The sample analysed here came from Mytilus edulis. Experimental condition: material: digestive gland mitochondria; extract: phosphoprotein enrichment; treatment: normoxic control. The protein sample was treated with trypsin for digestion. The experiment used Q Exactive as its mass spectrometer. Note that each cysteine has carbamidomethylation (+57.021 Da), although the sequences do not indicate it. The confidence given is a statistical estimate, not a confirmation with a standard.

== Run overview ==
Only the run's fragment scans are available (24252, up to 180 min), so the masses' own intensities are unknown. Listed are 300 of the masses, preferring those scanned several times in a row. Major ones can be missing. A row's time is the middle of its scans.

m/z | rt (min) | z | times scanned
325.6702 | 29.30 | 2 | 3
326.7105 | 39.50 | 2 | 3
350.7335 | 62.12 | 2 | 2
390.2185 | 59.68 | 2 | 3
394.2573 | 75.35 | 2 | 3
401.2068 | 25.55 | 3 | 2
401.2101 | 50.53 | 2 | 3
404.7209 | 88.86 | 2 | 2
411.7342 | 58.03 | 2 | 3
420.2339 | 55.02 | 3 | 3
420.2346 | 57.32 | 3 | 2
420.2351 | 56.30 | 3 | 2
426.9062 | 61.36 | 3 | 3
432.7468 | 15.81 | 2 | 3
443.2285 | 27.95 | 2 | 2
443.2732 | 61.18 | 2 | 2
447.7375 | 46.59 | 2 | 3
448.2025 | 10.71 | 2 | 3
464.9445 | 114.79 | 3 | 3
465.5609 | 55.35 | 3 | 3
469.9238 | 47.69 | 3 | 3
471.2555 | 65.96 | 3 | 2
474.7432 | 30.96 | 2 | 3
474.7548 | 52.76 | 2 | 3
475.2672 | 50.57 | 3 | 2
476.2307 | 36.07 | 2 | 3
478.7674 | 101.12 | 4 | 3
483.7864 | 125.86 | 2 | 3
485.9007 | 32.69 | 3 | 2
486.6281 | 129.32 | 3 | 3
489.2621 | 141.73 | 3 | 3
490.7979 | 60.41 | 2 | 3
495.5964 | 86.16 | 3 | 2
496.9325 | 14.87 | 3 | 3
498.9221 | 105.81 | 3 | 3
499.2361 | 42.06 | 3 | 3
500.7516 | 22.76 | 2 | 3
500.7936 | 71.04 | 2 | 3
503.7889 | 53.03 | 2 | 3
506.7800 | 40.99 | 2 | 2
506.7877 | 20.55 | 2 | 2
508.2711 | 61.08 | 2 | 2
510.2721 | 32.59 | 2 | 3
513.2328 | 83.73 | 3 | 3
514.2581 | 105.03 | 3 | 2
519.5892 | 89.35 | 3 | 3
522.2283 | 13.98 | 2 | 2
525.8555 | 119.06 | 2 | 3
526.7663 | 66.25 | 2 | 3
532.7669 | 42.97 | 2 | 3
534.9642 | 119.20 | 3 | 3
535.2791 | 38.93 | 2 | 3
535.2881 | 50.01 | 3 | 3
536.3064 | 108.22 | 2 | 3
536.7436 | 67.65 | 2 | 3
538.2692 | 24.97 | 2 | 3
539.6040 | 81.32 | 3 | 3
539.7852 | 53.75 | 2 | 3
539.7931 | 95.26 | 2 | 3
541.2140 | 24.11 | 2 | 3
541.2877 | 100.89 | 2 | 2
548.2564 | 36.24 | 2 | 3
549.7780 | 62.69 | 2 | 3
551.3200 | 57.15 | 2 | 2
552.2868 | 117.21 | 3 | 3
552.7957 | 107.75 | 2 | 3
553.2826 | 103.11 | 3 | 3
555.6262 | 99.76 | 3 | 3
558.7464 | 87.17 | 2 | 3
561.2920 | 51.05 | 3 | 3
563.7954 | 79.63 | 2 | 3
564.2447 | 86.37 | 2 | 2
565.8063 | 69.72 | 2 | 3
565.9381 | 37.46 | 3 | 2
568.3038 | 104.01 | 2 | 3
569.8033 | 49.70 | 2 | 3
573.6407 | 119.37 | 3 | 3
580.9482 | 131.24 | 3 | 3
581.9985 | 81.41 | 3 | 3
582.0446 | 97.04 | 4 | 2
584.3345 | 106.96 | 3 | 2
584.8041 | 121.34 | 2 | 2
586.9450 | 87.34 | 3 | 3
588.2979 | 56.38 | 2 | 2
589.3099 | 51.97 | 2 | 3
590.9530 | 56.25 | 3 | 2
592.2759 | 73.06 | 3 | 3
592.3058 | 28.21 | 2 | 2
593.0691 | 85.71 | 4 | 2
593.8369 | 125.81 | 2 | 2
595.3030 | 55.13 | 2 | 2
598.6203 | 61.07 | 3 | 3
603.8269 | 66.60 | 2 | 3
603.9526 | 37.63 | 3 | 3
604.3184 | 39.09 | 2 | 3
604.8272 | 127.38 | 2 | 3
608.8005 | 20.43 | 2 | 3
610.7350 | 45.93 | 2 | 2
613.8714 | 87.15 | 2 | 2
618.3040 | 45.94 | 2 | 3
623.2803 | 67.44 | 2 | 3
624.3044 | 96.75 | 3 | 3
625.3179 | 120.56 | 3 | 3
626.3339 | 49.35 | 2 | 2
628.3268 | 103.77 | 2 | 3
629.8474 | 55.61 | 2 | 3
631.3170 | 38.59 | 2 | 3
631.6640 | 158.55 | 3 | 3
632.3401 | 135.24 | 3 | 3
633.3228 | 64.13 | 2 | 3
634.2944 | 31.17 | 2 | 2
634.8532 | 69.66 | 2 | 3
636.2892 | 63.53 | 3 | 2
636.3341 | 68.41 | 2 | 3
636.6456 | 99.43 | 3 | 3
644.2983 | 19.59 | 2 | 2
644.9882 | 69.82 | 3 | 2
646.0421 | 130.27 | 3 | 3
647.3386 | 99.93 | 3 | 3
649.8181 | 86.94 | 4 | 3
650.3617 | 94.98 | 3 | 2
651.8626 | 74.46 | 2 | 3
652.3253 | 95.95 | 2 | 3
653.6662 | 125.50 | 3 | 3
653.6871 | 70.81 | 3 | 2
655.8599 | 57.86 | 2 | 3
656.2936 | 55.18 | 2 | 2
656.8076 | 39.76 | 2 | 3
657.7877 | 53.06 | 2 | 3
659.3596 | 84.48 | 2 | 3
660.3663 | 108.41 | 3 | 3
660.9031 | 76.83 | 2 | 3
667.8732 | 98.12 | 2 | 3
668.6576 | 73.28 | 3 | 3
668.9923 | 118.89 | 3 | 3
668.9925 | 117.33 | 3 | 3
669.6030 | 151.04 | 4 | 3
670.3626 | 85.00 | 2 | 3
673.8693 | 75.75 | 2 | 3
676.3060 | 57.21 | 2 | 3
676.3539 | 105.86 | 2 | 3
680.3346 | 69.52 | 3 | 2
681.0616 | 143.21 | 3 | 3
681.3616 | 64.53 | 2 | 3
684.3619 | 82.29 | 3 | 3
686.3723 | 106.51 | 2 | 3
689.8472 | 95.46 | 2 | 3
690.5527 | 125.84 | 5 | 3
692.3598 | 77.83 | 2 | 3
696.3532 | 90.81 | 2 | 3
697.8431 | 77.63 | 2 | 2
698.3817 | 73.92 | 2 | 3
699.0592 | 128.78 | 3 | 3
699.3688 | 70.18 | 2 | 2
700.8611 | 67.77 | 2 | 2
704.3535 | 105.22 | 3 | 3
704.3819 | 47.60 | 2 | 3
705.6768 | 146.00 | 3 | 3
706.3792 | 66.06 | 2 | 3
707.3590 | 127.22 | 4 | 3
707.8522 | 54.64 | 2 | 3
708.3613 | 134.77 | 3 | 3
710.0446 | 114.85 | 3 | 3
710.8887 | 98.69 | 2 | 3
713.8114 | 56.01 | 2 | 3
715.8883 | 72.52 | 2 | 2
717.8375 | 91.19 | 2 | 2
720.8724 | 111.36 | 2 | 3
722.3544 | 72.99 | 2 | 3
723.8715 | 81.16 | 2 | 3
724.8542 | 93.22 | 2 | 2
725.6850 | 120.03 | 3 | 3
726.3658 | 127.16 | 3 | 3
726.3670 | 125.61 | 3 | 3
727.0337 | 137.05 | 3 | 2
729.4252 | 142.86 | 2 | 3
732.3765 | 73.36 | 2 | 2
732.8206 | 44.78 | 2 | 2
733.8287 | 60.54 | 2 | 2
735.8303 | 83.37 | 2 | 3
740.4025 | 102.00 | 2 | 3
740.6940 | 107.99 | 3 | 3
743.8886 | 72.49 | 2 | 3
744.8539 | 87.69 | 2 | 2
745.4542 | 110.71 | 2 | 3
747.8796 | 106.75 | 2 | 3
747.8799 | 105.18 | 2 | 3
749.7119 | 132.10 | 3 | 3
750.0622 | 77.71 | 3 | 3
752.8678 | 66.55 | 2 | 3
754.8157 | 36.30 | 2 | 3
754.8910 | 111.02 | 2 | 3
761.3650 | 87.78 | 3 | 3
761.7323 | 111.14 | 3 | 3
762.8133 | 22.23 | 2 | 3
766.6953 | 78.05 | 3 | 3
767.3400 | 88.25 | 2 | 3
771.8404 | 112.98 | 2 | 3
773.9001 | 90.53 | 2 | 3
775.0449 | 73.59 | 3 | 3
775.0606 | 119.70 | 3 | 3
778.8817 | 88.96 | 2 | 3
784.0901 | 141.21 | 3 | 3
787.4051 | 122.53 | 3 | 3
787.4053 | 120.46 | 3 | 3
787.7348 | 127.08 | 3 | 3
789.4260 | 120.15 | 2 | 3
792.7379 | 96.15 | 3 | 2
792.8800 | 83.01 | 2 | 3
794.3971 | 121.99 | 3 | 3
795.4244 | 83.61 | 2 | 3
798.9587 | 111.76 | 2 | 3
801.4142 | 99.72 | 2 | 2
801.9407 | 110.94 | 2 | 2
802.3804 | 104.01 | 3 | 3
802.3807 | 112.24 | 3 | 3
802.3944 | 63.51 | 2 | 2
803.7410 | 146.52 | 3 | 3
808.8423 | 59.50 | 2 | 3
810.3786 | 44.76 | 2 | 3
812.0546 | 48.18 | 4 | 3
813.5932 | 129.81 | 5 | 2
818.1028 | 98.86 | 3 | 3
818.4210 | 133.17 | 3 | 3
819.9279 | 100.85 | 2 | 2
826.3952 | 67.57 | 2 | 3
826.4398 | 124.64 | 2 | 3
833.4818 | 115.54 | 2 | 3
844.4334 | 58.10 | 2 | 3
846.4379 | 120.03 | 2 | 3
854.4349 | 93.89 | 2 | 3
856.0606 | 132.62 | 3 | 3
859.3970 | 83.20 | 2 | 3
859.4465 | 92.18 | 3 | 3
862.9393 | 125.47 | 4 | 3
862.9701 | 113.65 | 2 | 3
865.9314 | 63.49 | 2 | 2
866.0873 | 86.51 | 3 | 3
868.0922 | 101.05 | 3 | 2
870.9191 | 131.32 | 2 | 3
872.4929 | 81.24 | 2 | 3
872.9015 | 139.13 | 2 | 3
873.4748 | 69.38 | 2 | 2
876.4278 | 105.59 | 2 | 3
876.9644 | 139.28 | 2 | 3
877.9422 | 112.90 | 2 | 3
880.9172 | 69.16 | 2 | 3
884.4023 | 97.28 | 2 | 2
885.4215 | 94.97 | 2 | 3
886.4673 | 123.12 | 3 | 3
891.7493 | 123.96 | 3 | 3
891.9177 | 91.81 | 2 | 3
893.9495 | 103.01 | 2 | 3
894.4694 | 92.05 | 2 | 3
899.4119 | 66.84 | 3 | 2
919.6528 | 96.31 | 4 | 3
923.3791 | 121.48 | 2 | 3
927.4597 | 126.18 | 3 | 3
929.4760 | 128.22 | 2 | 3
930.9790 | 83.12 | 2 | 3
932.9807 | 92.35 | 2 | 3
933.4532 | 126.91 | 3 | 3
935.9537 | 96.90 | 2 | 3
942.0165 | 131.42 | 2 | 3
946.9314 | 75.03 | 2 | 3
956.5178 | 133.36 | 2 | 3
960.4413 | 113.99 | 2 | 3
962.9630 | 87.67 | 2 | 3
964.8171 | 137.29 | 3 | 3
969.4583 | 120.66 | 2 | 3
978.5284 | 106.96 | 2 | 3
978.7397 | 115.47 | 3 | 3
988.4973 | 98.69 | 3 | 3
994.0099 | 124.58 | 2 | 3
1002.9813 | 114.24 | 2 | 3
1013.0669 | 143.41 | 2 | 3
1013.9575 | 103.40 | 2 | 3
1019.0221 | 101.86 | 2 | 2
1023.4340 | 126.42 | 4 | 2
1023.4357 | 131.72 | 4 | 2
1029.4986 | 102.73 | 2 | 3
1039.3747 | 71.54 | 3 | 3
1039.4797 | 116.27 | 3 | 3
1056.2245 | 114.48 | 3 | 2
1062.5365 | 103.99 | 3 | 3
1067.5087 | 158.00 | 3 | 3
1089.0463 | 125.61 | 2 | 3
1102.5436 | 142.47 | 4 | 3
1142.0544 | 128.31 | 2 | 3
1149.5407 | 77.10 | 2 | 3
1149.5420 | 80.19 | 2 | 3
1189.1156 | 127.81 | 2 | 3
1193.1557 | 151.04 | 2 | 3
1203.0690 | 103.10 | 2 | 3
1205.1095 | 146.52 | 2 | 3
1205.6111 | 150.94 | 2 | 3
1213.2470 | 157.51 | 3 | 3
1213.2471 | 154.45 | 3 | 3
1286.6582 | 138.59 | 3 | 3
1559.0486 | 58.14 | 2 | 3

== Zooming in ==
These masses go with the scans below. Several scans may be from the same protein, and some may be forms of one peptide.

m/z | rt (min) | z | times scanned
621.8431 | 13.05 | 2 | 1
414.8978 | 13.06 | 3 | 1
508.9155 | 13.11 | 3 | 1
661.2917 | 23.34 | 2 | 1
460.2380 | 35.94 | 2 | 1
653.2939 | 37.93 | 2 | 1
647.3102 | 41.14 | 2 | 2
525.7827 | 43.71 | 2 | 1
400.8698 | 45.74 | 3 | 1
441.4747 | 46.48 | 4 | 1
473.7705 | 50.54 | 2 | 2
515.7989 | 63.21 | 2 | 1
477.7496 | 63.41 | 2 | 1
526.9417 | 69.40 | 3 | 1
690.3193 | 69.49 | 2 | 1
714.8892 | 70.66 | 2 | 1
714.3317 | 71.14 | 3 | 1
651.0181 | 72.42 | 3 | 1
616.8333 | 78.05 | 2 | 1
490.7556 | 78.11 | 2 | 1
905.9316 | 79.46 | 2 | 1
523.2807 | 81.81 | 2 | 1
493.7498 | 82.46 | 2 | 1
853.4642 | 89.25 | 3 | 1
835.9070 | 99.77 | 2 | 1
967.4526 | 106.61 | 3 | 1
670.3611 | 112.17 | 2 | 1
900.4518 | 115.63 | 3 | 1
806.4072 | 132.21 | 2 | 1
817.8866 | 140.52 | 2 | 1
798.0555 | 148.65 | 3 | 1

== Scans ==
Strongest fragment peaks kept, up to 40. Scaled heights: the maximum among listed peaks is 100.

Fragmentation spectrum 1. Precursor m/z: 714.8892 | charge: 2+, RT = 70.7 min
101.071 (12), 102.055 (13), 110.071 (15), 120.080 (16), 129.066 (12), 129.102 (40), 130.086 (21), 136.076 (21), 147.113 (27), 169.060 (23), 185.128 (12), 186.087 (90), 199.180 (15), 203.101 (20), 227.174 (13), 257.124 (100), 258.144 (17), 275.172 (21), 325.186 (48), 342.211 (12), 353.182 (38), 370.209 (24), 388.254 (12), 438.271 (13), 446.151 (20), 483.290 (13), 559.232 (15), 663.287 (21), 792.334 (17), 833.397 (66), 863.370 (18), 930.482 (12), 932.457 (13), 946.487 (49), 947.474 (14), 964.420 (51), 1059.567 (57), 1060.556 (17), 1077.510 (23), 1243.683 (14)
Peak annotations: y1 = 147.113, y2 = 275.172, y3 = 388.254, y7 = 833.397, y8 = 946.487, y9 = 1059.567, y11 = 1243.683, b2 = 186.087, b3 = 257.124, b4 = 370.209, b5 = 483.290, y1-18 = 129.102, y1-17 = 130.086, y2-17 = 258.144, b2-17 = 169.060, b4-17 = 353.182, a4 = 342.211, AI internal = 185.128, IL-28 internal = 199.180, IL internal = 227.174, SQDD internal = 446.151, immonium Q = 101.071
Candidates:
* GQAILISQDDIQK: very high
Protein: Peroxisomal ATPase PEX1 (MEDL_33243, A0A8S3SNT2)

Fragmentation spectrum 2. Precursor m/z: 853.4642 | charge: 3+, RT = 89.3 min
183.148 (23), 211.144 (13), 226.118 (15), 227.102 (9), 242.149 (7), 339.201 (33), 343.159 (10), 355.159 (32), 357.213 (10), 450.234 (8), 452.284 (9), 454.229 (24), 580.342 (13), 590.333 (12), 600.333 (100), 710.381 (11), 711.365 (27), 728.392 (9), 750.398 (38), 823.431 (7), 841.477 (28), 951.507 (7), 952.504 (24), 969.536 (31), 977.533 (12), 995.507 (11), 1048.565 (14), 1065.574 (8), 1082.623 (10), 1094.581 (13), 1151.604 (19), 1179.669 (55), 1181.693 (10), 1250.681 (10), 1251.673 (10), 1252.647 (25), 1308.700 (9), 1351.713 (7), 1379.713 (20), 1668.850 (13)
Peak annotations: y5 = 600.333, y6 = 728.392, y7 = 841.477, y8 = 969.536, y9 = 1082.623, y10 = 1179.669, y10(2+) = 590.333, b3 = 357.213, b10 = 995.507, b11 = 1094.581, b12 = 1151.604, b13 = 1250.681, b14 = 1379.713, y6-18 = 710.381, y6-17 = 711.365, y8-17 = 952.504, b3-18 = 339.201, a14 = 1351.713, PL-28 internal = 183.148, PL internal = 211.144, QP internal = 226.118, EP internal = 227.102, LQ internal = 242.149, PQE internal = 355.159, PIQL internal = 452.284, PLQD internal = 454.229, PIQLQ internal = 580.342
Candidates:
* IKDAPLQDGGVGVEPIQLQPQEVK: high
Protein: Integrin beta (MEDL_40100, A0A8S3T154)

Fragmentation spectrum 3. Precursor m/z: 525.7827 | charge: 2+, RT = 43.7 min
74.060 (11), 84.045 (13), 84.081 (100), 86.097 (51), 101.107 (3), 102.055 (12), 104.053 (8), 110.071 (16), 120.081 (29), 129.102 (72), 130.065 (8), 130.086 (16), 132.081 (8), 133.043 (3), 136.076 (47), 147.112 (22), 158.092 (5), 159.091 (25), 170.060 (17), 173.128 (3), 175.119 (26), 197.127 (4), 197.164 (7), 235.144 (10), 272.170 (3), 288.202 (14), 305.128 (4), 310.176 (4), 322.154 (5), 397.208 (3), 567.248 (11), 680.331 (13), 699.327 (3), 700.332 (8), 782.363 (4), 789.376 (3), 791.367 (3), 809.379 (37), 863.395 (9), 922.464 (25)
Peak annotations: y1 = 175.119, y4 = 567.248, y5 = 680.331, y6 = 809.379, y7 = 922.464, y1-17 = 158.092, y6-18 = 791.367, a1 = 101.107, immonium E-18 = 84.045, immonium K-17 = 84.081, immonium L/I = 86.097, immonium E = 102.055, immonium Y = 136.076
Candidates:
* KLELNYDR: very high
Protein: Calponin-homology (CH) domain-containing protein (MEDL_63466, A0A8S3VAN8)

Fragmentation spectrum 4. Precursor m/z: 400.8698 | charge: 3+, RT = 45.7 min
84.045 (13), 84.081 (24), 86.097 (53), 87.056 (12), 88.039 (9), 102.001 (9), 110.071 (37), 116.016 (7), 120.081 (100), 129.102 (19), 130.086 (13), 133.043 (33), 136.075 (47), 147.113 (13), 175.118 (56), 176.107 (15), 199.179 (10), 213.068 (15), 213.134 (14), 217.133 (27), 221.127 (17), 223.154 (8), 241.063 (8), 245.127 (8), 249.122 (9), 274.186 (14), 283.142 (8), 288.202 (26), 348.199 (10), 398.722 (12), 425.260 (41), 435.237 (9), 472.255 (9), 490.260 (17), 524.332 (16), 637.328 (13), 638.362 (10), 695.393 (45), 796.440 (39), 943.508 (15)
Peak annotations: y1 = 175.118, y2 = 288.202, y3 = 425.260, y3(2+) = 213.134, y4 = 524.332, y6 = 695.393, y6(2+) = 348.199, y7 = 796.440, y7(2+) = 398.722, y8 = 943.508, y8(2+) = 472.255, a1 = 133.043, PF-28 internal = 217.133, FT-28 internal = 221.127, PF internal = 245.127, FT internal = 249.122, immonium L/I = 86.097, immonium N = 87.056, immonium H = 110.071, immonium F = 120.081
Candidates:
* CPFTGNVHIR: very high
Protein: Small ribosomal subunit protein uS17 (MEDL_13170, A0A8S3QVD1)

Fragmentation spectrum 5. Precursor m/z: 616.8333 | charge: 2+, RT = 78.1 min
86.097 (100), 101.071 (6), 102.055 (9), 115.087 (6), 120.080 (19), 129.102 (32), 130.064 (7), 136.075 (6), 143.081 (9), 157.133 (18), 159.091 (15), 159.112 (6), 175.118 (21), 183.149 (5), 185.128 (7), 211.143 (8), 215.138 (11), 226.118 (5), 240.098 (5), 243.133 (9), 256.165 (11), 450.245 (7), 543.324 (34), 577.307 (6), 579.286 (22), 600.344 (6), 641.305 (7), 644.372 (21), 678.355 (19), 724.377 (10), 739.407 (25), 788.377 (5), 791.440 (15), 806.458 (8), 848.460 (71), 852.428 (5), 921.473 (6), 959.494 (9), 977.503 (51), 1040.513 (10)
Peak annotations: y1 = 175.118, y5 = 543.324, y6 = 644.372, y7 = 791.440, y8 = 848.460, y9 = 977.503, b2 = 143.081, b3 = 256.165, y9-18 = 959.494, a2 = 115.087, AI-28 internal = 157.133, AI internal = 185.128, IE-28 internal = 215.138, IE internal = 243.133, immonium L/I = 86.097, immonium E = 102.055, immonium F = 120.080
Candidates:
* AAIEGFTPASIR: very high
Protein: Peroxisomal ATPase PEX1 (MEDL_33243, A0A8S3SNT2)

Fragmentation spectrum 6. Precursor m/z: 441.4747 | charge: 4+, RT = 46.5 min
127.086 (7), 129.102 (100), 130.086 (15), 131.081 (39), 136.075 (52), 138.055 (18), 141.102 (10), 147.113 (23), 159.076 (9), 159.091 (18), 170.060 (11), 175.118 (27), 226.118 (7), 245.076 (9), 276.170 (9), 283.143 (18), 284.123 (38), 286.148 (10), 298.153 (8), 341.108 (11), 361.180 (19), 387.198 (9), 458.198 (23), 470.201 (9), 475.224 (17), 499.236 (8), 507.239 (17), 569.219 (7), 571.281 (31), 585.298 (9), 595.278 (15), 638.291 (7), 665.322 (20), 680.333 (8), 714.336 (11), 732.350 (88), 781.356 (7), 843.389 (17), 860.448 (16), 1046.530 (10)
Peak annotations: y1 = 147.113, y5 = 507.239, y7 = 732.350, y8 = 860.448, y9 = 1046.530, y12(2+) = 665.322, b2 = 159.076, y1-18 = 129.102, y1-17 = 130.086, y7-18 = 714.336, b6-17 = 585.298, a2 = 131.081, PAD internal = 284.123, PADW internal = 470.201, immonium W = 159.091
Candidates:
* SAFKPADWKPQSGSEK: high
Protein: Protein odr-4 homolog (MEDL_40987, A0A8S3TBL0)

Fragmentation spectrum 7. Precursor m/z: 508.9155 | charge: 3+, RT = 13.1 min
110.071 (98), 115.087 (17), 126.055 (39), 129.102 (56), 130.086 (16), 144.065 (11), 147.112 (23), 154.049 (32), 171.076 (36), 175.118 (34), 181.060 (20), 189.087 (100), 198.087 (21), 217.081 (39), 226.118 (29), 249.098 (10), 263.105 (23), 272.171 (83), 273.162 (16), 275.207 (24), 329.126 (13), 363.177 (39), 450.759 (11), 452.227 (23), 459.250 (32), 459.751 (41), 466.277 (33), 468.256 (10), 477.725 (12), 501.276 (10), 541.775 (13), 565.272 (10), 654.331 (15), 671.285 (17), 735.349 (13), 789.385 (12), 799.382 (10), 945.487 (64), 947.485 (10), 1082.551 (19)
Peak annotations: y1 = 147.112, y2 = 275.207, y6 = 735.349, y8 = 945.487, y9 = 1082.551, y9(2+) = 541.775, y11(2+) = 654.331, b2 = 217.081, b7 = 789.385, y1-18 = 129.102, y1-17 = 130.086, a2 = 189.087, PQH internal = 363.177, PLSEED internal = 671.285, immonium H = 110.071
Candidates:
* SEPQHPLSEEDKK via the M+1 peak: very high
Protein: PSMD1 (MEDL_53871, A0A8S3UG90)

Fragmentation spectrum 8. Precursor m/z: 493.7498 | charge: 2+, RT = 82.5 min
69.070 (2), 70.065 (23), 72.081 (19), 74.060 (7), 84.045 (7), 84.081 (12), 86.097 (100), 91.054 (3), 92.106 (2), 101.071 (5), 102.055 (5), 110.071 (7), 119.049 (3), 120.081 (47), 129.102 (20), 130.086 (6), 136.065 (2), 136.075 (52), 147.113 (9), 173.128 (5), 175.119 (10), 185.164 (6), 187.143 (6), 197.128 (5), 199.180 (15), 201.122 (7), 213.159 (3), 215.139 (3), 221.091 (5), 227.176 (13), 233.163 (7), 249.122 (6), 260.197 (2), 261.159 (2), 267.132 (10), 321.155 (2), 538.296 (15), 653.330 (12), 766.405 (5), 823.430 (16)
Peak annotations: y1 = 175.119, y4 = 538.296, y5 = 653.330, y6 = 766.405, y7 = 823.430, b2 = 221.091, y2-17 = 321.155, SI-28 internal = 173.128, SI internal = 201.122, immonium L/I = 86.097, immonium Y = 136.075
Candidates:
* YGLDSIYR: very high
Protein: Clavesin-2,Clavesin-1 (MEDL_4191, A0A8S3PYL4)

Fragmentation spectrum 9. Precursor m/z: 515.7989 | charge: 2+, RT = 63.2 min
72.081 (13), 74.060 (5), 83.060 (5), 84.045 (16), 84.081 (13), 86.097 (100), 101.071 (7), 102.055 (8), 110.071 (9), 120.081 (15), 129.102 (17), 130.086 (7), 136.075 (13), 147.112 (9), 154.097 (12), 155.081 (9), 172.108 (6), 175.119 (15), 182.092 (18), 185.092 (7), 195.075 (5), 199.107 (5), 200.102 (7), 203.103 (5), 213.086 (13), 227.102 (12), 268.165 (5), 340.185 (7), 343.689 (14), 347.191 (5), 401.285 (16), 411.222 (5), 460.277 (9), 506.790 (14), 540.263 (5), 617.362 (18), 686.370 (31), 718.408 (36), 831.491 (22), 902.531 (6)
Peak annotations: y1 = 175.119, y3 = 401.285, y5 = 617.362, y6 = 718.408, y7 = 831.491, y8 = 902.531, b2 = 200.102, b2-18 = 182.092, a1 = 101.071, a2 = 172.108, prec-18(2+) = 506.790, TT-18 internal = 185.092, TT internal = 203.103, immonium T = 74.060, immonium Q-17 = 84.045, immonium L/I = 86.097
Candidates:
* QAITTDIIR: very high
Protein: Protein odr-4 homolog (MEDL_40987, A0A8S3TBL0)

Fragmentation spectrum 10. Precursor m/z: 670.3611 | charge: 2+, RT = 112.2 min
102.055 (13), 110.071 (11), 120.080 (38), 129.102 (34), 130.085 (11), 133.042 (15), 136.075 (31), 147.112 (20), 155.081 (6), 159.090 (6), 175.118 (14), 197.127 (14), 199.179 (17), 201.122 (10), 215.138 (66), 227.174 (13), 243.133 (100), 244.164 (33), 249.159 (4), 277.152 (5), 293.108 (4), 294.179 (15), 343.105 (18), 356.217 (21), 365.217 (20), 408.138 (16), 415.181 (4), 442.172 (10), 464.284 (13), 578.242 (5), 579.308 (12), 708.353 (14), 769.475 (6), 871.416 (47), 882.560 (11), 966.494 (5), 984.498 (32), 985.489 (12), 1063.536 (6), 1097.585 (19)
Peak annotations: y1 = 147.112, y2 = 294.179, y3 = 365.217, y4 = 464.284, y5 = 579.308, y6 = 708.353, y7 = 871.416, y8 = 984.498, y9 = 1097.585, b2 = 243.133, b3 = 356.217, y1-18 = 129.102, y1-17 = 130.085, y2-17 = 277.152, y8-18 = 966.494, a2 = 215.138, IL-28 internal = 199.179, IL internal = 227.174, YED internal = 408.138, EDVA internal = 415.181, immonium E = 102.055, immonium F = 120.080, immonium Y = 136.075
Candidates:
* IEILYEDVAFK: very high
Protein: PSMD1 (MEDL_53871, A0A8S3UG90)

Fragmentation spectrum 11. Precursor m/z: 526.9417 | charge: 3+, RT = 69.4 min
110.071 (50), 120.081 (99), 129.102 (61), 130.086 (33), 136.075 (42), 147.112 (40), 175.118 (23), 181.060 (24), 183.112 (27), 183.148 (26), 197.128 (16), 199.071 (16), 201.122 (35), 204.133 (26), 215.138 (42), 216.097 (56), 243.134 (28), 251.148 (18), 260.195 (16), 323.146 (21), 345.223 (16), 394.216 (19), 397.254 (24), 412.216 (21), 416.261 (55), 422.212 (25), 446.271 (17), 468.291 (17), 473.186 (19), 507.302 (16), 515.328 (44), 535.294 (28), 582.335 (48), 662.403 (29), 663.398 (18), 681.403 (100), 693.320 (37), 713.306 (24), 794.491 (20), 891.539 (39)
Peak annotations: y1 = 147.112, y2 = 260.195, y3 = 397.254, y4 = 468.291, y5 = 582.335, y6 = 681.403, y7 = 794.491, y8 = 891.539, y8(2+) = 446.271, b2 = 216.097, y1-18 = 129.102, y1-17 = 130.086, b2-17 = 199.071, NAH internal = 323.146, VNAH internal = 422.212, LEDD internal = 473.186, immonium H = 110.071
Candidates:
* SQLEDDPIVNAHLK: very high
Protein: PSMD11 (MEDL_53525, A0A8S3U5Z8)

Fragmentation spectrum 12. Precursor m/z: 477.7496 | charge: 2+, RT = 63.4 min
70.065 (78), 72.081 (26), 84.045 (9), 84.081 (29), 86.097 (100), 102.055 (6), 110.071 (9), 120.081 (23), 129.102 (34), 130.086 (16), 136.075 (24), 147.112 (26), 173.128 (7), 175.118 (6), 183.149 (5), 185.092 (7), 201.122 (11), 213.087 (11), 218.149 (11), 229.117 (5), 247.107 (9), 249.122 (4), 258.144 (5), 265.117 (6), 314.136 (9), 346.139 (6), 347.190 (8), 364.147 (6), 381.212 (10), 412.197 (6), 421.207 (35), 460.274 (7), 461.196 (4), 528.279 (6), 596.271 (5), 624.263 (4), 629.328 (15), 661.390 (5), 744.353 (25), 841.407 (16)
Peak annotations: y1 = 147.112, y2 = 218.149, y3 = 381.212, y4 = 528.279, y5 = 629.328, y6 = 744.353, y7 = 841.407, y7(2+) = 421.207, y1-18 = 129.102, y1-17 = 130.086, y2-17 = 201.122, y7-18(2+) = 412.197, a2 = 183.149, PD-28 internal = 185.092, PD internal = 213.087, TF internal = 249.122, PDT internal = 314.136, DTF-18 internal = 346.139, DTF internal = 364.147, PDTFY internal = 624.263, immonium P = 70.065, immonium K-17 = 84.081, immonium L/I = 86.097, immonium F = 120.081, immonium Y = 136.075
Candidates:
* LPDTFYAK: very high
Protein: Peroxisomal ATPase PEX1 (MEDL_33243, A0A8S3SNT2)

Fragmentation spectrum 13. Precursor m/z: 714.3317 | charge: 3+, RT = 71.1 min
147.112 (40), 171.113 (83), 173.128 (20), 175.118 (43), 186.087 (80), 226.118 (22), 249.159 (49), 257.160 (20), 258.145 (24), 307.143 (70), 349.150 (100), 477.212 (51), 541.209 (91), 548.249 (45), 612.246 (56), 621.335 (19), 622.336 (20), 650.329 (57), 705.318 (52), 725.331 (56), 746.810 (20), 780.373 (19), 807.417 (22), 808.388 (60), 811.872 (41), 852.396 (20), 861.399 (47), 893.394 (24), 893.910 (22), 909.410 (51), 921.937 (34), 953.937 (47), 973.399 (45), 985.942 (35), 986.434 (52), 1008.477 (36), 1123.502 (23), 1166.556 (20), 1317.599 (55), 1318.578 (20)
Peak annotations: y1 = 147.112, y2 = 307.143, y4 = 541.209, y5 = 612.246, y6 = 725.331, y8 = 973.399, y14(2+) = 811.872, y15(2+) = 893.394, y17(2+) = 985.942, b2 = 171.113, y4-64 = 477.212, y5-64 = 548.249, y9-64 = 1008.477, y10-64 = 1123.502, y13-17(2+) = 746.810, y15-64(2+) = 861.399, y17-64(2+) = 953.937, b17-17(2+) = 909.410, GQY internal = 349.150
Candidates:
* AVGQYIQGHDVTM[Oxidation]LASM[Oxidation]CK: very high
Protein: AtuD (MEDL_7309, A0A8S3Q7W6)

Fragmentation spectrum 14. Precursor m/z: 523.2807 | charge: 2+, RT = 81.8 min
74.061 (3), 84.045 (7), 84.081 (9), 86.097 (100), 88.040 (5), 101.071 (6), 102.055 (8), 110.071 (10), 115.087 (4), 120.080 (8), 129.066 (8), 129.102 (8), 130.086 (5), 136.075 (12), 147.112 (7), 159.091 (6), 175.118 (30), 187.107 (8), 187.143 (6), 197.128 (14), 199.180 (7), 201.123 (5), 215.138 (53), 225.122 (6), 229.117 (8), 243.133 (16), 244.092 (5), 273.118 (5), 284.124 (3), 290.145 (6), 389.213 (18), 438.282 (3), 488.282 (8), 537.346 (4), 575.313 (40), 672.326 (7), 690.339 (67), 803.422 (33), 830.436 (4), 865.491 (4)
Peak annotations: y1 = 175.118, y2 = 290.145, y3 = 389.213, y4 = 488.282, y5 = 575.313, y6 = 690.339, y7 = 803.422, b2 = 243.133, y2-17 = 273.118, y6-18 = 672.326, b2-18 = 225.122, a1 = 102.055, a2 = 215.138, SV internal = 187.107, ID-28 internal = 201.123, ID internal = 229.117, immonium E-18 = 84.045, immonium L/I = 86.097, immonium D = 88.040
Candidates:
* ELIDSVVDR: very high
Protein: Tubulin alpha chain (MEDL_28900, A0A8S3S222)

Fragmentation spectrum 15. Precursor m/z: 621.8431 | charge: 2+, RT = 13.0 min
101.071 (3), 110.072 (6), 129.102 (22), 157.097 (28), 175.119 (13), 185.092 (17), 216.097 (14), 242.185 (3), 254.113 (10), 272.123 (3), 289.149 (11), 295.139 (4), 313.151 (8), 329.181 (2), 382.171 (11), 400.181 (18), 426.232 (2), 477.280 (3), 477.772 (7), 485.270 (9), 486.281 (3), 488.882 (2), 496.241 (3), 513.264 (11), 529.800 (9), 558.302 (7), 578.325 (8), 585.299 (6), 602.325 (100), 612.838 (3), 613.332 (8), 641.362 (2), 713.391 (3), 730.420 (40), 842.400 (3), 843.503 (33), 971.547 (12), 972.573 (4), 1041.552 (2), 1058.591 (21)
Peak annotations: y1 = 175.119, y5 = 602.325, y6 = 730.420, y7 = 843.503, y8 = 971.547, y8(2+) = 486.281, y9 = 1058.591, y9(2+) = 529.800, y10(2+) = 578.325, b2 = 185.092, b3 = 272.123, b4 = 400.181, b5 = 513.264, b6 = 641.362, y5-17 = 585.299, y6-17 = 713.391, y8-18(2+) = 477.280, y8-17(2+) = 477.772, y9-17 = 1041.552, b3-18 = 254.113, b4-18 = 382.171, b5-17 = 496.241, a2 = 157.097, a5 = 485.270, prec-18(2+) = 612.838, prec-17(2+) = 613.332, SQ internal = 216.097, LK internal = 242.185, PSQ-18 internal = 295.139, PSQ internal = 313.151, SQL internal = 329.181, PSQL internal = 426.232, immonium Q = 101.071
Candidates:
* SPSQLKPTTQR: very high
Protein: Microtubule-associated protein RP/EB family member 1 (MEDL_23786, A0A8S3RY54)

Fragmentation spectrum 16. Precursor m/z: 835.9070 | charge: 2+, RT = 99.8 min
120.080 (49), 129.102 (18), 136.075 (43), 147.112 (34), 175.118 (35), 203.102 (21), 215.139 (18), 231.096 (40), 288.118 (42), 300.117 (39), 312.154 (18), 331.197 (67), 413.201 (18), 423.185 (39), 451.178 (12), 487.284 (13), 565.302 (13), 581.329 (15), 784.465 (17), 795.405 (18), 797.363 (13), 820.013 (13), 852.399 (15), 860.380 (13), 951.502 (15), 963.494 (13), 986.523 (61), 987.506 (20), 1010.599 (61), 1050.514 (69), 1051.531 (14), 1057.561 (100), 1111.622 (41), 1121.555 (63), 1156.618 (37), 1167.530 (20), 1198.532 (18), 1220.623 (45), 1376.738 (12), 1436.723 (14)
Peak annotations: y1 = 175.118, y8 = 963.494, y9 = 1050.514, y10 = 1121.555, y11 = 1220.623, b2 = 231.096, b3 = 288.118, b4 = 451.178, y7-64 = 784.465, y9-64 = 986.523, y10-64 = 1057.561, y11-64 = 1156.618, a2 = 203.102, a4 = 423.185, immonium Y = 136.075
Candidates:
* TEGYVASDLM[Oxidation]NLVSR: very high
Protein: Peroxisomal ATPase PEX1 (MEDL_33243, A0A8S3SNT2)

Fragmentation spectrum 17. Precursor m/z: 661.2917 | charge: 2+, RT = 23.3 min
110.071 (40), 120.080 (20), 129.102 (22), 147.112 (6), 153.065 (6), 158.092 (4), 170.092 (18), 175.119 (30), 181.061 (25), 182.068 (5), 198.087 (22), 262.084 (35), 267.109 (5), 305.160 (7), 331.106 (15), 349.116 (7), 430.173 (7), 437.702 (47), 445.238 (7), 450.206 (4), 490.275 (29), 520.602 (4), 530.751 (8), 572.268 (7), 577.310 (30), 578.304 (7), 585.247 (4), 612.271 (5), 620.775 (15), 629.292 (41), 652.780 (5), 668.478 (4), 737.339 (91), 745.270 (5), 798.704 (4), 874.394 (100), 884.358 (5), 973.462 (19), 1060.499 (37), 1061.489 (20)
Peak annotations: y1 = 175.119, y4 = 490.275, y5 = 577.310, y6 = 737.339, y7 = 874.394, y7(2+) = 437.702, y8 = 973.462, y9 = 1060.499, y9(2+) = 530.751, b2 = 262.084, b3 = 349.116, b5 = 585.247, b6 = 745.270, y1-17 = 158.092, y2-17 = 305.160, b2-64 = 198.087, b3-18 = 331.106, b4-18 = 430.173, prec-64(2+) = 629.292, prec-17(2+) = 652.780, immonium H = 110.071, immonium F = 120.080
Candidates:
* NM[Oxidation]SVHCSPAFR: very high
Protein: Small ribosomal subunit protein uS17 (MEDL_13170, A0A8S3QVD1)

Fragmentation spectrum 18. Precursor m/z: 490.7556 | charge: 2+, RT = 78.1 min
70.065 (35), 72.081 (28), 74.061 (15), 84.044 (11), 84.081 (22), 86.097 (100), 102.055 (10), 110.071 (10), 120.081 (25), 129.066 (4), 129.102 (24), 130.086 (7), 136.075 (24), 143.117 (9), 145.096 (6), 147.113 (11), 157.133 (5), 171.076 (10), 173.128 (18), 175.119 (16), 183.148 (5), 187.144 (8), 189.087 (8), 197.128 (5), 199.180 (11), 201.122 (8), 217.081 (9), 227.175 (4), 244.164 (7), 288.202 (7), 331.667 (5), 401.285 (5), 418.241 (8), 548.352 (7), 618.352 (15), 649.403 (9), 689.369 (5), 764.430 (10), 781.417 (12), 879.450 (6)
Peak annotations: y1 = 175.119, y2 = 288.202, y3 = 401.285, y4 = 548.352, y5 = 649.403, y6 = 764.430, y7 = 879.450, b2 = 217.081, a1 = 74.061, a2 = 189.087, IL-28 internal = 199.180, IL internal = 227.175, immonium L/I = 86.097, immonium F = 120.081
Candidates:
* TDDTFILR: very high
Protein: Clavesin-2,Clavesin-1 (MEDL_4191, A0A8S3PYL4)

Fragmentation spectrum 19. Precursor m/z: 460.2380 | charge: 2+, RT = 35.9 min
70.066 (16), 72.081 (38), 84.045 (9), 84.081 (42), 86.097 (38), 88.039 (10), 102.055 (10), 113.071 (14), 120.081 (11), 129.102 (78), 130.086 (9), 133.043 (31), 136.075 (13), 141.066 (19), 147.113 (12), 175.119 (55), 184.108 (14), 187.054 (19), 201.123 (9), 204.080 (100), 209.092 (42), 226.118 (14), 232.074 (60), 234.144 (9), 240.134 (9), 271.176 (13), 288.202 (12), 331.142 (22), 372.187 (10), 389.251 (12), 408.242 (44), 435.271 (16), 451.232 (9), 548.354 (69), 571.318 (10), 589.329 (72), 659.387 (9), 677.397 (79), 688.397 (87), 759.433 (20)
Peak annotations: y1 = 175.119, y2 = 288.202, y3 = 389.251, y5 = 589.329, y6 = 688.397, y7 = 759.433, b2 = 232.074, b3 = 331.142, y2-17 = 271.176, y5-18 = 571.318, a1 = 133.043, a2 = 204.080, prec-18(2+) = 451.232, immonium V = 72.081, immonium E-18 = 84.045, immonium L/I = 86.097, immonium E = 102.055
Candidates:
* CAVEATLR: very high
Protein: Integrin beta (MEDL_40100, A0A8S3T154)
Probably co-isolated: NKEIFLR (2+), giving b3 = 372.187, y3 = 435.271, y4 = 548.354, y5 = 677.397

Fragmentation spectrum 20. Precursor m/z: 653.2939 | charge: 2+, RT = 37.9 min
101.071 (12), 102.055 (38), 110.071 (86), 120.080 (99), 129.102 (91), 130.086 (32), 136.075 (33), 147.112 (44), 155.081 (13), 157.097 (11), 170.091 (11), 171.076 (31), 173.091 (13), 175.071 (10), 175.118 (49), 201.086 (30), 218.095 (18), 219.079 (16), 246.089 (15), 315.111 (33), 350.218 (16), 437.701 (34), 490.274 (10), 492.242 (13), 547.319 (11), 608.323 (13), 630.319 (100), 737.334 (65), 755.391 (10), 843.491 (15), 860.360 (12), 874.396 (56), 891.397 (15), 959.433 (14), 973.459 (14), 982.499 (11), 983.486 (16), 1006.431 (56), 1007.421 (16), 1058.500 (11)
Against scan 17, this peptide measures about 16.00 Da lighter. The peaks in common include that scan's y1, y4, y6, y7, y7(2+) and y8. Moved by the same mass: scan 17's b2 to 246.089.
Peak annotations: y1 = 175.118, y4 = 490.274, y6 = 737.334, y7 = 874.396, y7(2+) = 437.701, y8 = 973.459, b2 = 246.089, b3-18 = 315.111, a2 = 218.095, MS internal = 219.079, immonium H = 110.071, immonium F = 120.080
Candidates:
* NMSVHCSPAFR: very high
Protein: Small ribosomal subunit protein uS17 (MEDL_13170, A0A8S3QVD1)

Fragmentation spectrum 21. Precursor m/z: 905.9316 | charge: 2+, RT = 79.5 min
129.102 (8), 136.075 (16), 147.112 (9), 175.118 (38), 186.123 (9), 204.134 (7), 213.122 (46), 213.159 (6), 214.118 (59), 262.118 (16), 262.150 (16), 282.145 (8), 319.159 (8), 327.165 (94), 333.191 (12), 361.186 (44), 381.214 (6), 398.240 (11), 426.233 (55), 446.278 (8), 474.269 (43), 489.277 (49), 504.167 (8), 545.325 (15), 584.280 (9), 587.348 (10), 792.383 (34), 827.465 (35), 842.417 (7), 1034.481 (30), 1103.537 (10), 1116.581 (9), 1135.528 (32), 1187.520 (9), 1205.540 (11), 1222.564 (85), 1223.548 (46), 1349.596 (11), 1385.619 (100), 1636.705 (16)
Peak annotations: y1 = 175.118, y2 = 262.150, y4 = 489.277, y7 = 792.383, y9 = 1034.481, y10 = 1135.528, y11 = 1222.564, y12 = 1385.619, b2 = 213.122, b3 = 327.165, b4 = 426.233, y11-17 = 1205.540, a4 = 398.240, VN-28 internal = 186.123, VN internal = 214.118, immonium Y = 136.075
Candidates:
* [Acetyl]-AVNVYSTNQTSDNLSR: very high
Protein: a variant or close relative of Microtubule-associated protein RP/EB family member 1 (MEDL_23786, A0A8S3RY54)

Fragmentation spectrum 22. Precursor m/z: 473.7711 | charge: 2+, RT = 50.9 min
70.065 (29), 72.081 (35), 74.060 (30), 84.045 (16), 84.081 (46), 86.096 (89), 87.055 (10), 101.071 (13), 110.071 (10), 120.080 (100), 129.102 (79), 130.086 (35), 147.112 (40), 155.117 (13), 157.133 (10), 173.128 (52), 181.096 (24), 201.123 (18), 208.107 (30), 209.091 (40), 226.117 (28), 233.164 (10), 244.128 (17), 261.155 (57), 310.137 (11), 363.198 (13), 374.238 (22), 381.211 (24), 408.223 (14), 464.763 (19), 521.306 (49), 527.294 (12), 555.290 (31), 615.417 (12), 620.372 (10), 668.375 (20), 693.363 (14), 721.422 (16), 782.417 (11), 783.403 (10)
Peak annotations: y1 = 147.112, y2 = 261.155, y3 = 374.238, y4 = 521.306, y5 = 620.372, y6 = 721.422, b2 = 226.117, y1-18 = 129.102, y1-17 = 130.086, y2-17 = 244.128, b2-18 = 208.107, b2-17 = 209.091, b3-17 = 310.137, b4-18 = 408.223, b5-18 = 555.290, b6-18 = 668.375, b7-18 = 782.417, b7-17 = 783.403, a1 = 101.071, prec-18(2+) = 464.763, TV-28 internal = 173.128, TV internal = 201.123, immonium P = 70.065, immonium V = 72.081, immonium T = 74.060, immonium Q-17 = 84.045, immonium K-17 = 84.081, immonium L/I = 86.096, immonium N = 87.055, immonium F = 120.080
Candidates:
* QPTVFLNK: very high
Protein: Small ribosomal subunit protein uS17 (MEDL_13170, A0A8S3QVD1)

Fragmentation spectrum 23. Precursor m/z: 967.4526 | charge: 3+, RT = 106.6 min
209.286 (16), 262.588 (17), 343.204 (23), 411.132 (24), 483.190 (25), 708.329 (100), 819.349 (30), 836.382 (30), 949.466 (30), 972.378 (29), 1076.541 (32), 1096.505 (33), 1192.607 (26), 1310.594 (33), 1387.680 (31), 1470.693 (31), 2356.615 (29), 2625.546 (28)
Peak annotations: y5 = 708.329, y6 = 836.382, y7 = 949.466, y8 = 1096.505, b11 = 1076.541, y6-17 = 819.349, y11-18 = 1470.693
Candidates:
* VPASHIIGDEGMGFTYQM[Oxidation]LQFQEER via the M+1 peak: low
* VPASHIIGDEGM[Oxidation]GFTYQMLQFQEER via the M+1 peak: very low
Too few site-determining ions to place the modification firmly.
Protein: AtuD (MEDL_7309, A0A8S3Q7W6), if the peptide is right

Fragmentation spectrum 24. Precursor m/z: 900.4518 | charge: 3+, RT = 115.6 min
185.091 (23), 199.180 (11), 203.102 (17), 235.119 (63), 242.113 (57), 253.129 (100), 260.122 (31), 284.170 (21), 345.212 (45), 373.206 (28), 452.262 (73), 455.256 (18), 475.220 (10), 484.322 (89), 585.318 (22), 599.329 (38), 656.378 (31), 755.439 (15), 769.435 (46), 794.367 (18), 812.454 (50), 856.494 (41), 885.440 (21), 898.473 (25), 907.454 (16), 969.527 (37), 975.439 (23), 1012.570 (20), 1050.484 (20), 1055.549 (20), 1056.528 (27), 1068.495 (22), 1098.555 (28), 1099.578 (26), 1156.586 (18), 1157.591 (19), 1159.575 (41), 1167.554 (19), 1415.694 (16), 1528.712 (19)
Peak annotations: y2 = 284.170, y4 = 452.262, y5 = 599.329, y7 = 769.435, y8 = 898.473, y9 = 969.527, y10 = 1098.555, y13 = 1528.712, b5 = 585.318, b7 = 812.454, b8(2+) = 455.256, b12 = 1415.694, b9-17 = 1055.549, a2 = 199.180, PYVD internal = 475.220
Candidates:
* IIDKDINPYVDEWEAEGIFPAHK: very high
Protein: AtuD (MEDL_7309, A0A8S3Q7W6)

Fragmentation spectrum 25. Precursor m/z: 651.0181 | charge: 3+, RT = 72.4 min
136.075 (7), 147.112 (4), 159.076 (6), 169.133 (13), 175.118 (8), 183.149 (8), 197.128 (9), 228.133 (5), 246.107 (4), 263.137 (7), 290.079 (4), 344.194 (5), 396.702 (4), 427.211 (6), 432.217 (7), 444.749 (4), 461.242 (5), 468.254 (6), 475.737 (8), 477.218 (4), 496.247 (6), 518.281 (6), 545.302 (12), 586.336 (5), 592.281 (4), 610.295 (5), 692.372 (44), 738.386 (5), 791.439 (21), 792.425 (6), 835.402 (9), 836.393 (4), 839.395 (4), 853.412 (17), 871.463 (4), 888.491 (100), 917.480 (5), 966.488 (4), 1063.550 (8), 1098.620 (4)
Peak annotations: y1 = 175.118, y3 = 432.217, y4 = 545.302, y5 = 692.372, y6 = 791.439, y7 = 888.491, y7(2+) = 444.749, y9 = 1098.620, b2 = 159.076, b3 = 246.107, b5 = 496.247, b6 = 610.295, b7 = 738.386, b8 = 853.412, b8(2+) = 427.211, b9(2+) = 475.737, b10 = 1063.550, y7-17 = 871.463, b6-18 = 592.281, b8-18 = 835.402, b8-17 = 836.393, a5 = 468.254, PV-28 internal = 169.133, PV internal = 197.128, PVF internal = 344.194
Candidates:
* SASLHNKDPLPVFLQER: very high
Protein: MRPS22 (MEDL_27296, A0A8S3S8V3)

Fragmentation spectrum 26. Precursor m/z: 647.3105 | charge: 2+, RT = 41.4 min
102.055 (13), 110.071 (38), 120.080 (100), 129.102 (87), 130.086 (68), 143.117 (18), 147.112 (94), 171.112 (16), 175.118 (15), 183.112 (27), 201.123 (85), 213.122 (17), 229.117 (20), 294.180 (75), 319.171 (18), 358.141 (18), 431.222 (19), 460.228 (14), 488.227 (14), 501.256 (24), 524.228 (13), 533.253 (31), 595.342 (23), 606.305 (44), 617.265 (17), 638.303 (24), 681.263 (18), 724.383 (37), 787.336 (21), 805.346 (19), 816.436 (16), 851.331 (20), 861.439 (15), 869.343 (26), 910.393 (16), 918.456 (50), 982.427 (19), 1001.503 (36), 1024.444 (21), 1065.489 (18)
Peak annotations: y1 = 175.118, y3 = 319.171, y9 = 910.393, y10 = 1024.444, b2 = 171.112, a2 = 143.117, prec-18(2+) = 638.303, immonium F = 120.080
Candidates:
* AVVNGGFQSDGSR: high
Protein: DNAH (MEDL_52614, A0A8S3U2Y8)

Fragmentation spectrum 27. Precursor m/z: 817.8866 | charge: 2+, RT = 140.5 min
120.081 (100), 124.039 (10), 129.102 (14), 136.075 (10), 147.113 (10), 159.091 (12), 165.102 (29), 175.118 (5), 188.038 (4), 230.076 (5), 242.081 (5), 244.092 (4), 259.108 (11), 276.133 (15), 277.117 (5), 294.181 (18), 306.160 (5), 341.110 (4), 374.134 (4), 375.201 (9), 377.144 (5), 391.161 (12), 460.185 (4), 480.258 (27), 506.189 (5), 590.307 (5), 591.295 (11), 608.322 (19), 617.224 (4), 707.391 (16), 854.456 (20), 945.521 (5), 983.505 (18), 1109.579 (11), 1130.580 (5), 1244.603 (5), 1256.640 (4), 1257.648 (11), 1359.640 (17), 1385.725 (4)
Peak annotations: y1 = 147.113, y2 = 294.181, y3 = 480.258, y4 = 608.322, y5 = 707.391, y6 = 854.456, y7 = 983.505, y8 = 1130.580, y9 = 1244.603, y10 = 1359.640, b2 = 276.133, b3 = 391.161, y1-18 = 129.102, y4-18 = 590.307, y4-17 = 591.295, b2-17 = 259.108, b3-17 = 374.134, DN internal = 230.076, QD internal = 244.092, FE internal = 277.117, FVQ internal = 375.201, DNF internal = 377.144, DNFE internal = 506.189, immonium F = 120.081, immonium W = 159.091
Candidates:
* FQDNFEFVQWFK: very high
Protein: Microtubule-associated protein RP/EB family member 1 (MEDL_23786, A0A8S3RY54)

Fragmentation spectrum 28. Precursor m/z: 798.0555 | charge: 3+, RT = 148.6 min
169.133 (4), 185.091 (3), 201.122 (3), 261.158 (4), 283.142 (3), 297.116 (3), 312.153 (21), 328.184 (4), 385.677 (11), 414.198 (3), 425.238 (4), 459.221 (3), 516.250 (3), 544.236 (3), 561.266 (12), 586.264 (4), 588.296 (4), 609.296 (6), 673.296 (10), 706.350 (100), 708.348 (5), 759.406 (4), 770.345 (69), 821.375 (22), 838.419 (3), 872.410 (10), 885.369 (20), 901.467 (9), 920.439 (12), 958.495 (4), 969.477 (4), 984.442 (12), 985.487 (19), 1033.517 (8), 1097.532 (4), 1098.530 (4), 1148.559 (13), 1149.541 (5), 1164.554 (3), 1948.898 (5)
Peak annotations: y4 = 586.264, y5 = 673.296, y6 = 770.345, y6(2+) = 385.677, y7 = 885.369, y8 = 984.442, y9 = 1097.532, b4 = 414.198, b5 = 561.266, b8 = 872.410, b9 = 985.487, b10 = 1148.559, y5-64 = 609.296, y6-64 = 706.350, y7-64 = 821.375, y8-64 = 920.439, b5-17 = 544.236, PS internal = 185.091, FL internal = 261.158, PVD internal = 312.153, VDI internal = 328.184, PVDI internal = 425.238, FPVD internal = 459.221, y9 isotope = 1098.530
Candidates:
* VAENFPVDIYFLVDPSYTM[Oxidation]R: very high
Protein: Integrin beta (MEDL_40100, A0A8S3T154)

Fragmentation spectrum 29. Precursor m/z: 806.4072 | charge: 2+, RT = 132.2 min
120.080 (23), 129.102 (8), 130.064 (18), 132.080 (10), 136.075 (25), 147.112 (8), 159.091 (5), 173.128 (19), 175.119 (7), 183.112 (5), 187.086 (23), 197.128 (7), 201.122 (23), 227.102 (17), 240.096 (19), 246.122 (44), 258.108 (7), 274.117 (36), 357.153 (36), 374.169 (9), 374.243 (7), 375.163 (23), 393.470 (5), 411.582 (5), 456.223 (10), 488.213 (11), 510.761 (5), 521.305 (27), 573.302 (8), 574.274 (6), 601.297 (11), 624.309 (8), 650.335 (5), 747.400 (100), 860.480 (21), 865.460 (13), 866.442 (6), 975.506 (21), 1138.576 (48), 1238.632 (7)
Peak annotations: y1 = 147.112, y3 = 374.243, y4 = 521.305, y5 = 650.335, y6 = 747.400, y7 = 860.480, y8 = 975.506, y9 = 1138.576, b2 = 274.117, b3 = 375.163, y1-18 = 129.102, b3-18 = 357.153, b4-18 = 456.223, a2 = 246.122, TV-28 internal = 173.128, TV-18 internal = 183.112, TV internal = 201.122, PE internal = 227.102, PEF internal = 374.169, PEFN internal = 488.213, PEFNL internal = 601.297, immonium F = 120.080, immonium Y = 136.075, immonium W = 159.091
Candidates:
* SWTVYDIPEFNLK: very high
Protein: Non-lysosomal glucosylceramidase (MEDL_4566, A0A8S3Q1Q2)

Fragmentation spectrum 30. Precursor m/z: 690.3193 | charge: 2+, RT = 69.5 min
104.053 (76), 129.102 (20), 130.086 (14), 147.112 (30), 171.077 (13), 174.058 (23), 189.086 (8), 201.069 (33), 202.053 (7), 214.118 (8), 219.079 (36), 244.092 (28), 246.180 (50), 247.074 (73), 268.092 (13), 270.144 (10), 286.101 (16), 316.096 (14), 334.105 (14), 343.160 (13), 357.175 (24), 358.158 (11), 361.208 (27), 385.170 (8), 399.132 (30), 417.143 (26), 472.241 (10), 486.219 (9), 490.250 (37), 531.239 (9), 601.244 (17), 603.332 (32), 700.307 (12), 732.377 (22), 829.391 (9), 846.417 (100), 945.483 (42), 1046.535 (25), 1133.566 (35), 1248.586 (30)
Peak annotations: y1 = 147.112, y2 = 246.180, y4 = 490.250, b4 = 472.241, y1-18 = 129.102, y1-17 = 130.086
Candidates:
* KDIDSNSEDEVK via the M+1 peak: moderate
Protein: PSMD11 (MEDL_53525, A0A8S3U5Z8), if the peptide is right

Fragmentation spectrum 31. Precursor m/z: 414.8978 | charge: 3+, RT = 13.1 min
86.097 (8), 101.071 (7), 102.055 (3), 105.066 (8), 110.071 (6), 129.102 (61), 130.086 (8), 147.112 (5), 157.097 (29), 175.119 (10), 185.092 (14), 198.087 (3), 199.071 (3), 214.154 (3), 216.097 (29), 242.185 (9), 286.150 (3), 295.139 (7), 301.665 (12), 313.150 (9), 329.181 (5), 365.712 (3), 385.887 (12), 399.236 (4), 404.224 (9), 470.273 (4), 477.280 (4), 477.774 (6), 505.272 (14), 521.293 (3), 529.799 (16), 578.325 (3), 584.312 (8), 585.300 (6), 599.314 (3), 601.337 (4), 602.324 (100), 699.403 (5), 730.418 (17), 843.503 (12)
The same neutral mass as scan 15, at another charge and at about the same time. The peaks in common include scan 15's b2, y1, y5, y6, y7, y9(2+) and y10(2+).
Peak annotations: y1 = 175.119, y3 = 404.224, y4 = 505.272, y5 = 602.324, y5(2+) = 301.665, y6 = 730.418, y6(2+) = 365.712, y7 = 843.503, y9(2+) = 529.799, y10(2+) = 578.325, y10(3+) = 385.887, b2 = 185.092, y2-17 = 286.150, y5-18 = 584.312, y5-17 = 585.300, y8-18(2+) = 477.280, y8-17(2+) = 477.774, a2 = 157.097, SQ-18 internal = 198.087, SQ internal = 216.097, LK internal = 242.185, PSQ-18 internal = 295.139, PSQ internal = 313.150, SQL internal = 329.181, immonium L/I = 86.097, immonium Q = 101.071
Candidates:
* SPSQLKPTTQR: very high
Protein: Microtubule-associated protein RP/EB family member 1 (MEDL_23786, A0A8S3RY54)

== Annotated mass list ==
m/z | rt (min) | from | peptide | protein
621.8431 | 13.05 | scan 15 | SPSQLKPTTQR | Microtubule-associated protein RP/EB family member 1 (A0A8S3RY54)
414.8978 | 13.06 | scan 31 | SPSQLKPTTQR | Microtubule-associated protein RP/EB family member 1 (A0A8S3RY54)
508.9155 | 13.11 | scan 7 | SEPQHPLSEEDKK via the M+1 peak | PSMD1 (A0A8S3UG90)
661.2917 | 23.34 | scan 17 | NM[Oxidation]SVHCSPAFR | Small ribosomal subunit protein uS17 (A0A8S3QVD1)
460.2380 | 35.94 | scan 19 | CAVEATLR | Integrin beta (A0A8S3T154)
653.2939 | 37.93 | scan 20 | NMSVHCSPAFR | Small ribosomal subunit protein uS17 (A0A8S3QVD1)
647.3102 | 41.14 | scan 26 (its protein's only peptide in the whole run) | AVVNGGFQSDGSR | DNAH (A0A8S3U2Y8) (rests on one peptide)
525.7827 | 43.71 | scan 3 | KLELNYDR | Calponin-homology (CH) domain-containing protein (A0A8S3VAN8)
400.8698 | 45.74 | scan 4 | CPFTGNVHIR | Small ribosomal subunit protein uS17 (A0A8S3QVD1)
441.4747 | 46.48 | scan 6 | SAFKPADWKPQSGSEK | Protein odr-4 homolog (A0A8S3TBL0)
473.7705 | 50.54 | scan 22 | QPTVFLNK | Small ribosomal subunit protein uS17 (A0A8S3QVD1)
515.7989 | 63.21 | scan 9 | QAITTDIIR | Protein odr-4 homolog (A0A8S3TBL0)
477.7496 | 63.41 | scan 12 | LPDTFYAK | Peroxisomal ATPase PEX1 (A0A8S3SNT2)
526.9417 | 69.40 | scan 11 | SQLEDDPIVNAHLK | PSMD11 (A0A8S3U5Z8)
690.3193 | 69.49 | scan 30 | KDIDSNSEDEVK via the M+1 peak (uncertain) | PSMD11 (A0A8S3U5Z8), if the peptide is right
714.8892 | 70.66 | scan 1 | GQAILISQDDIQK | Peroxisomal ATPase PEX1 (A0A8S3SNT2)
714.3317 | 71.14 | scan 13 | AVGQYIQGHDVTM[Oxidation]LASM[Oxidation]CK | AtuD (A0A8S3Q7W6)
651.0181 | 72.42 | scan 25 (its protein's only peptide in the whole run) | SASLHNKDPLPVFLQER | MRPS22 (A0A8S3S8V3) (rests on one peptide)
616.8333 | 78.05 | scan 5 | AAIEGFTPASIR | Peroxisomal ATPase PEX1 (A0A8S3SNT2)
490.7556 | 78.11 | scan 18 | TDDTFILR | Clavesin-2,Clavesin-1 (A0A8S3PYL4)
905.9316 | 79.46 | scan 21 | [Acetyl]-AVNVYSTNQTSDNLSR | a variant or close relative of Microtubule-associated protein RP/EB family member 1 (A0A8S3RY54)
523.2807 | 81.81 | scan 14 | ELIDSVVDR | Tubulin alpha chain (A0A8S3S222)
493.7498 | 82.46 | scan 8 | YGLDSIYR | Clavesin-2,Clavesin-1 (A0A8S3PYL4)
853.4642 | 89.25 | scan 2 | IKDAPLQDGGVGVEPIQLQPQEVK | Integrin beta (A0A8S3T154)
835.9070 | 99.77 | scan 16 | TEGYVASDLM[Oxidation]NLVSR | Peroxisomal ATPase PEX1 (A0A8S3SNT2)
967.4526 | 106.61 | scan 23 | VPASHIIGDEGMGFTYQM[Oxidation]LQFQEER via the M+1 peak (only a guess) | AtuD (A0A8S3Q7W6), if the peptide is right
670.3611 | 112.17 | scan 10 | IEILYEDVAFK | PSMD1 (A0A8S3UG90)
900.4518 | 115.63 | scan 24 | IIDKDINPYVDEWEAEGIFPAHK | AtuD (A0A8S3Q7W6)
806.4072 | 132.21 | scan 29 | SWTVYDIPEFNLK | Non-lysosomal glucosylceramidase (A0A8S3Q1Q2)
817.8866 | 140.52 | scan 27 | FQDNFEFVQWFK | Microtubule-associated protein RP/EB family member 1 (A0A8S3RY54)
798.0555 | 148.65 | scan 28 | VAENFPVDIYFLVDPSYTM[Oxidation]R | Integrin beta (A0A8S3T154)

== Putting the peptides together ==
- Scans 1, 5, 12 and 16: 4 peptides of Peroxisomal ATPase PEX1 (MEDL_33243, A0A8S3SNT2). These scans cover residues 358-365, 831-845, 873-884 and 1224-1236 of its 1286 residues.
- Scans 2, 19 and 28: 3 peptides of Integrin beta (MEDL_40100, A0A8S3T154). These scans cover residues 172-179, 199-222 and 239-258 of its 368 residues.
- Scans 4, 17, 20 and 22: 3 peptides of Small ribosomal subunit protein uS17 (MEDL_13170, A0A8S3QVD1). These scans cover residues 12-19, 55-64 and 103-113 of its 202 residues.
- Scans 6 and 9: 2 peptides of Protein odr-4 homolog (MEDL_40987, A0A8S3TBL0). These scans cover residues 167-182 and 311-319 of its 454 residues.
- Scans 7 and 10: 2 peptides of PSMD1 (MEDL_53871, A0A8S3UG90). These scans cover residues 46-56 and 321-333 of its 985 residues.
- Scans 8 and 18: 2 peptides of Clavesin-2,Clavesin-1 (MEDL_4191, A0A8S3PYL4). These scans cover residues 49-56 and 131-138 of its 344 residues.
- Scans 13 and 24: 2 peptides of AtuD (MEDL_7309, A0A8S3Q7W6). These scans cover residues 53-75 and 338-356 of its 423 residues. Scan 23 may belong here too.
- Scans 15, 21, 27 and 31: 3 peptides of Microtubule-associated protein RP/EB family member 1 (MEDL_23786, A0A8S3RY54) or of its close relatives.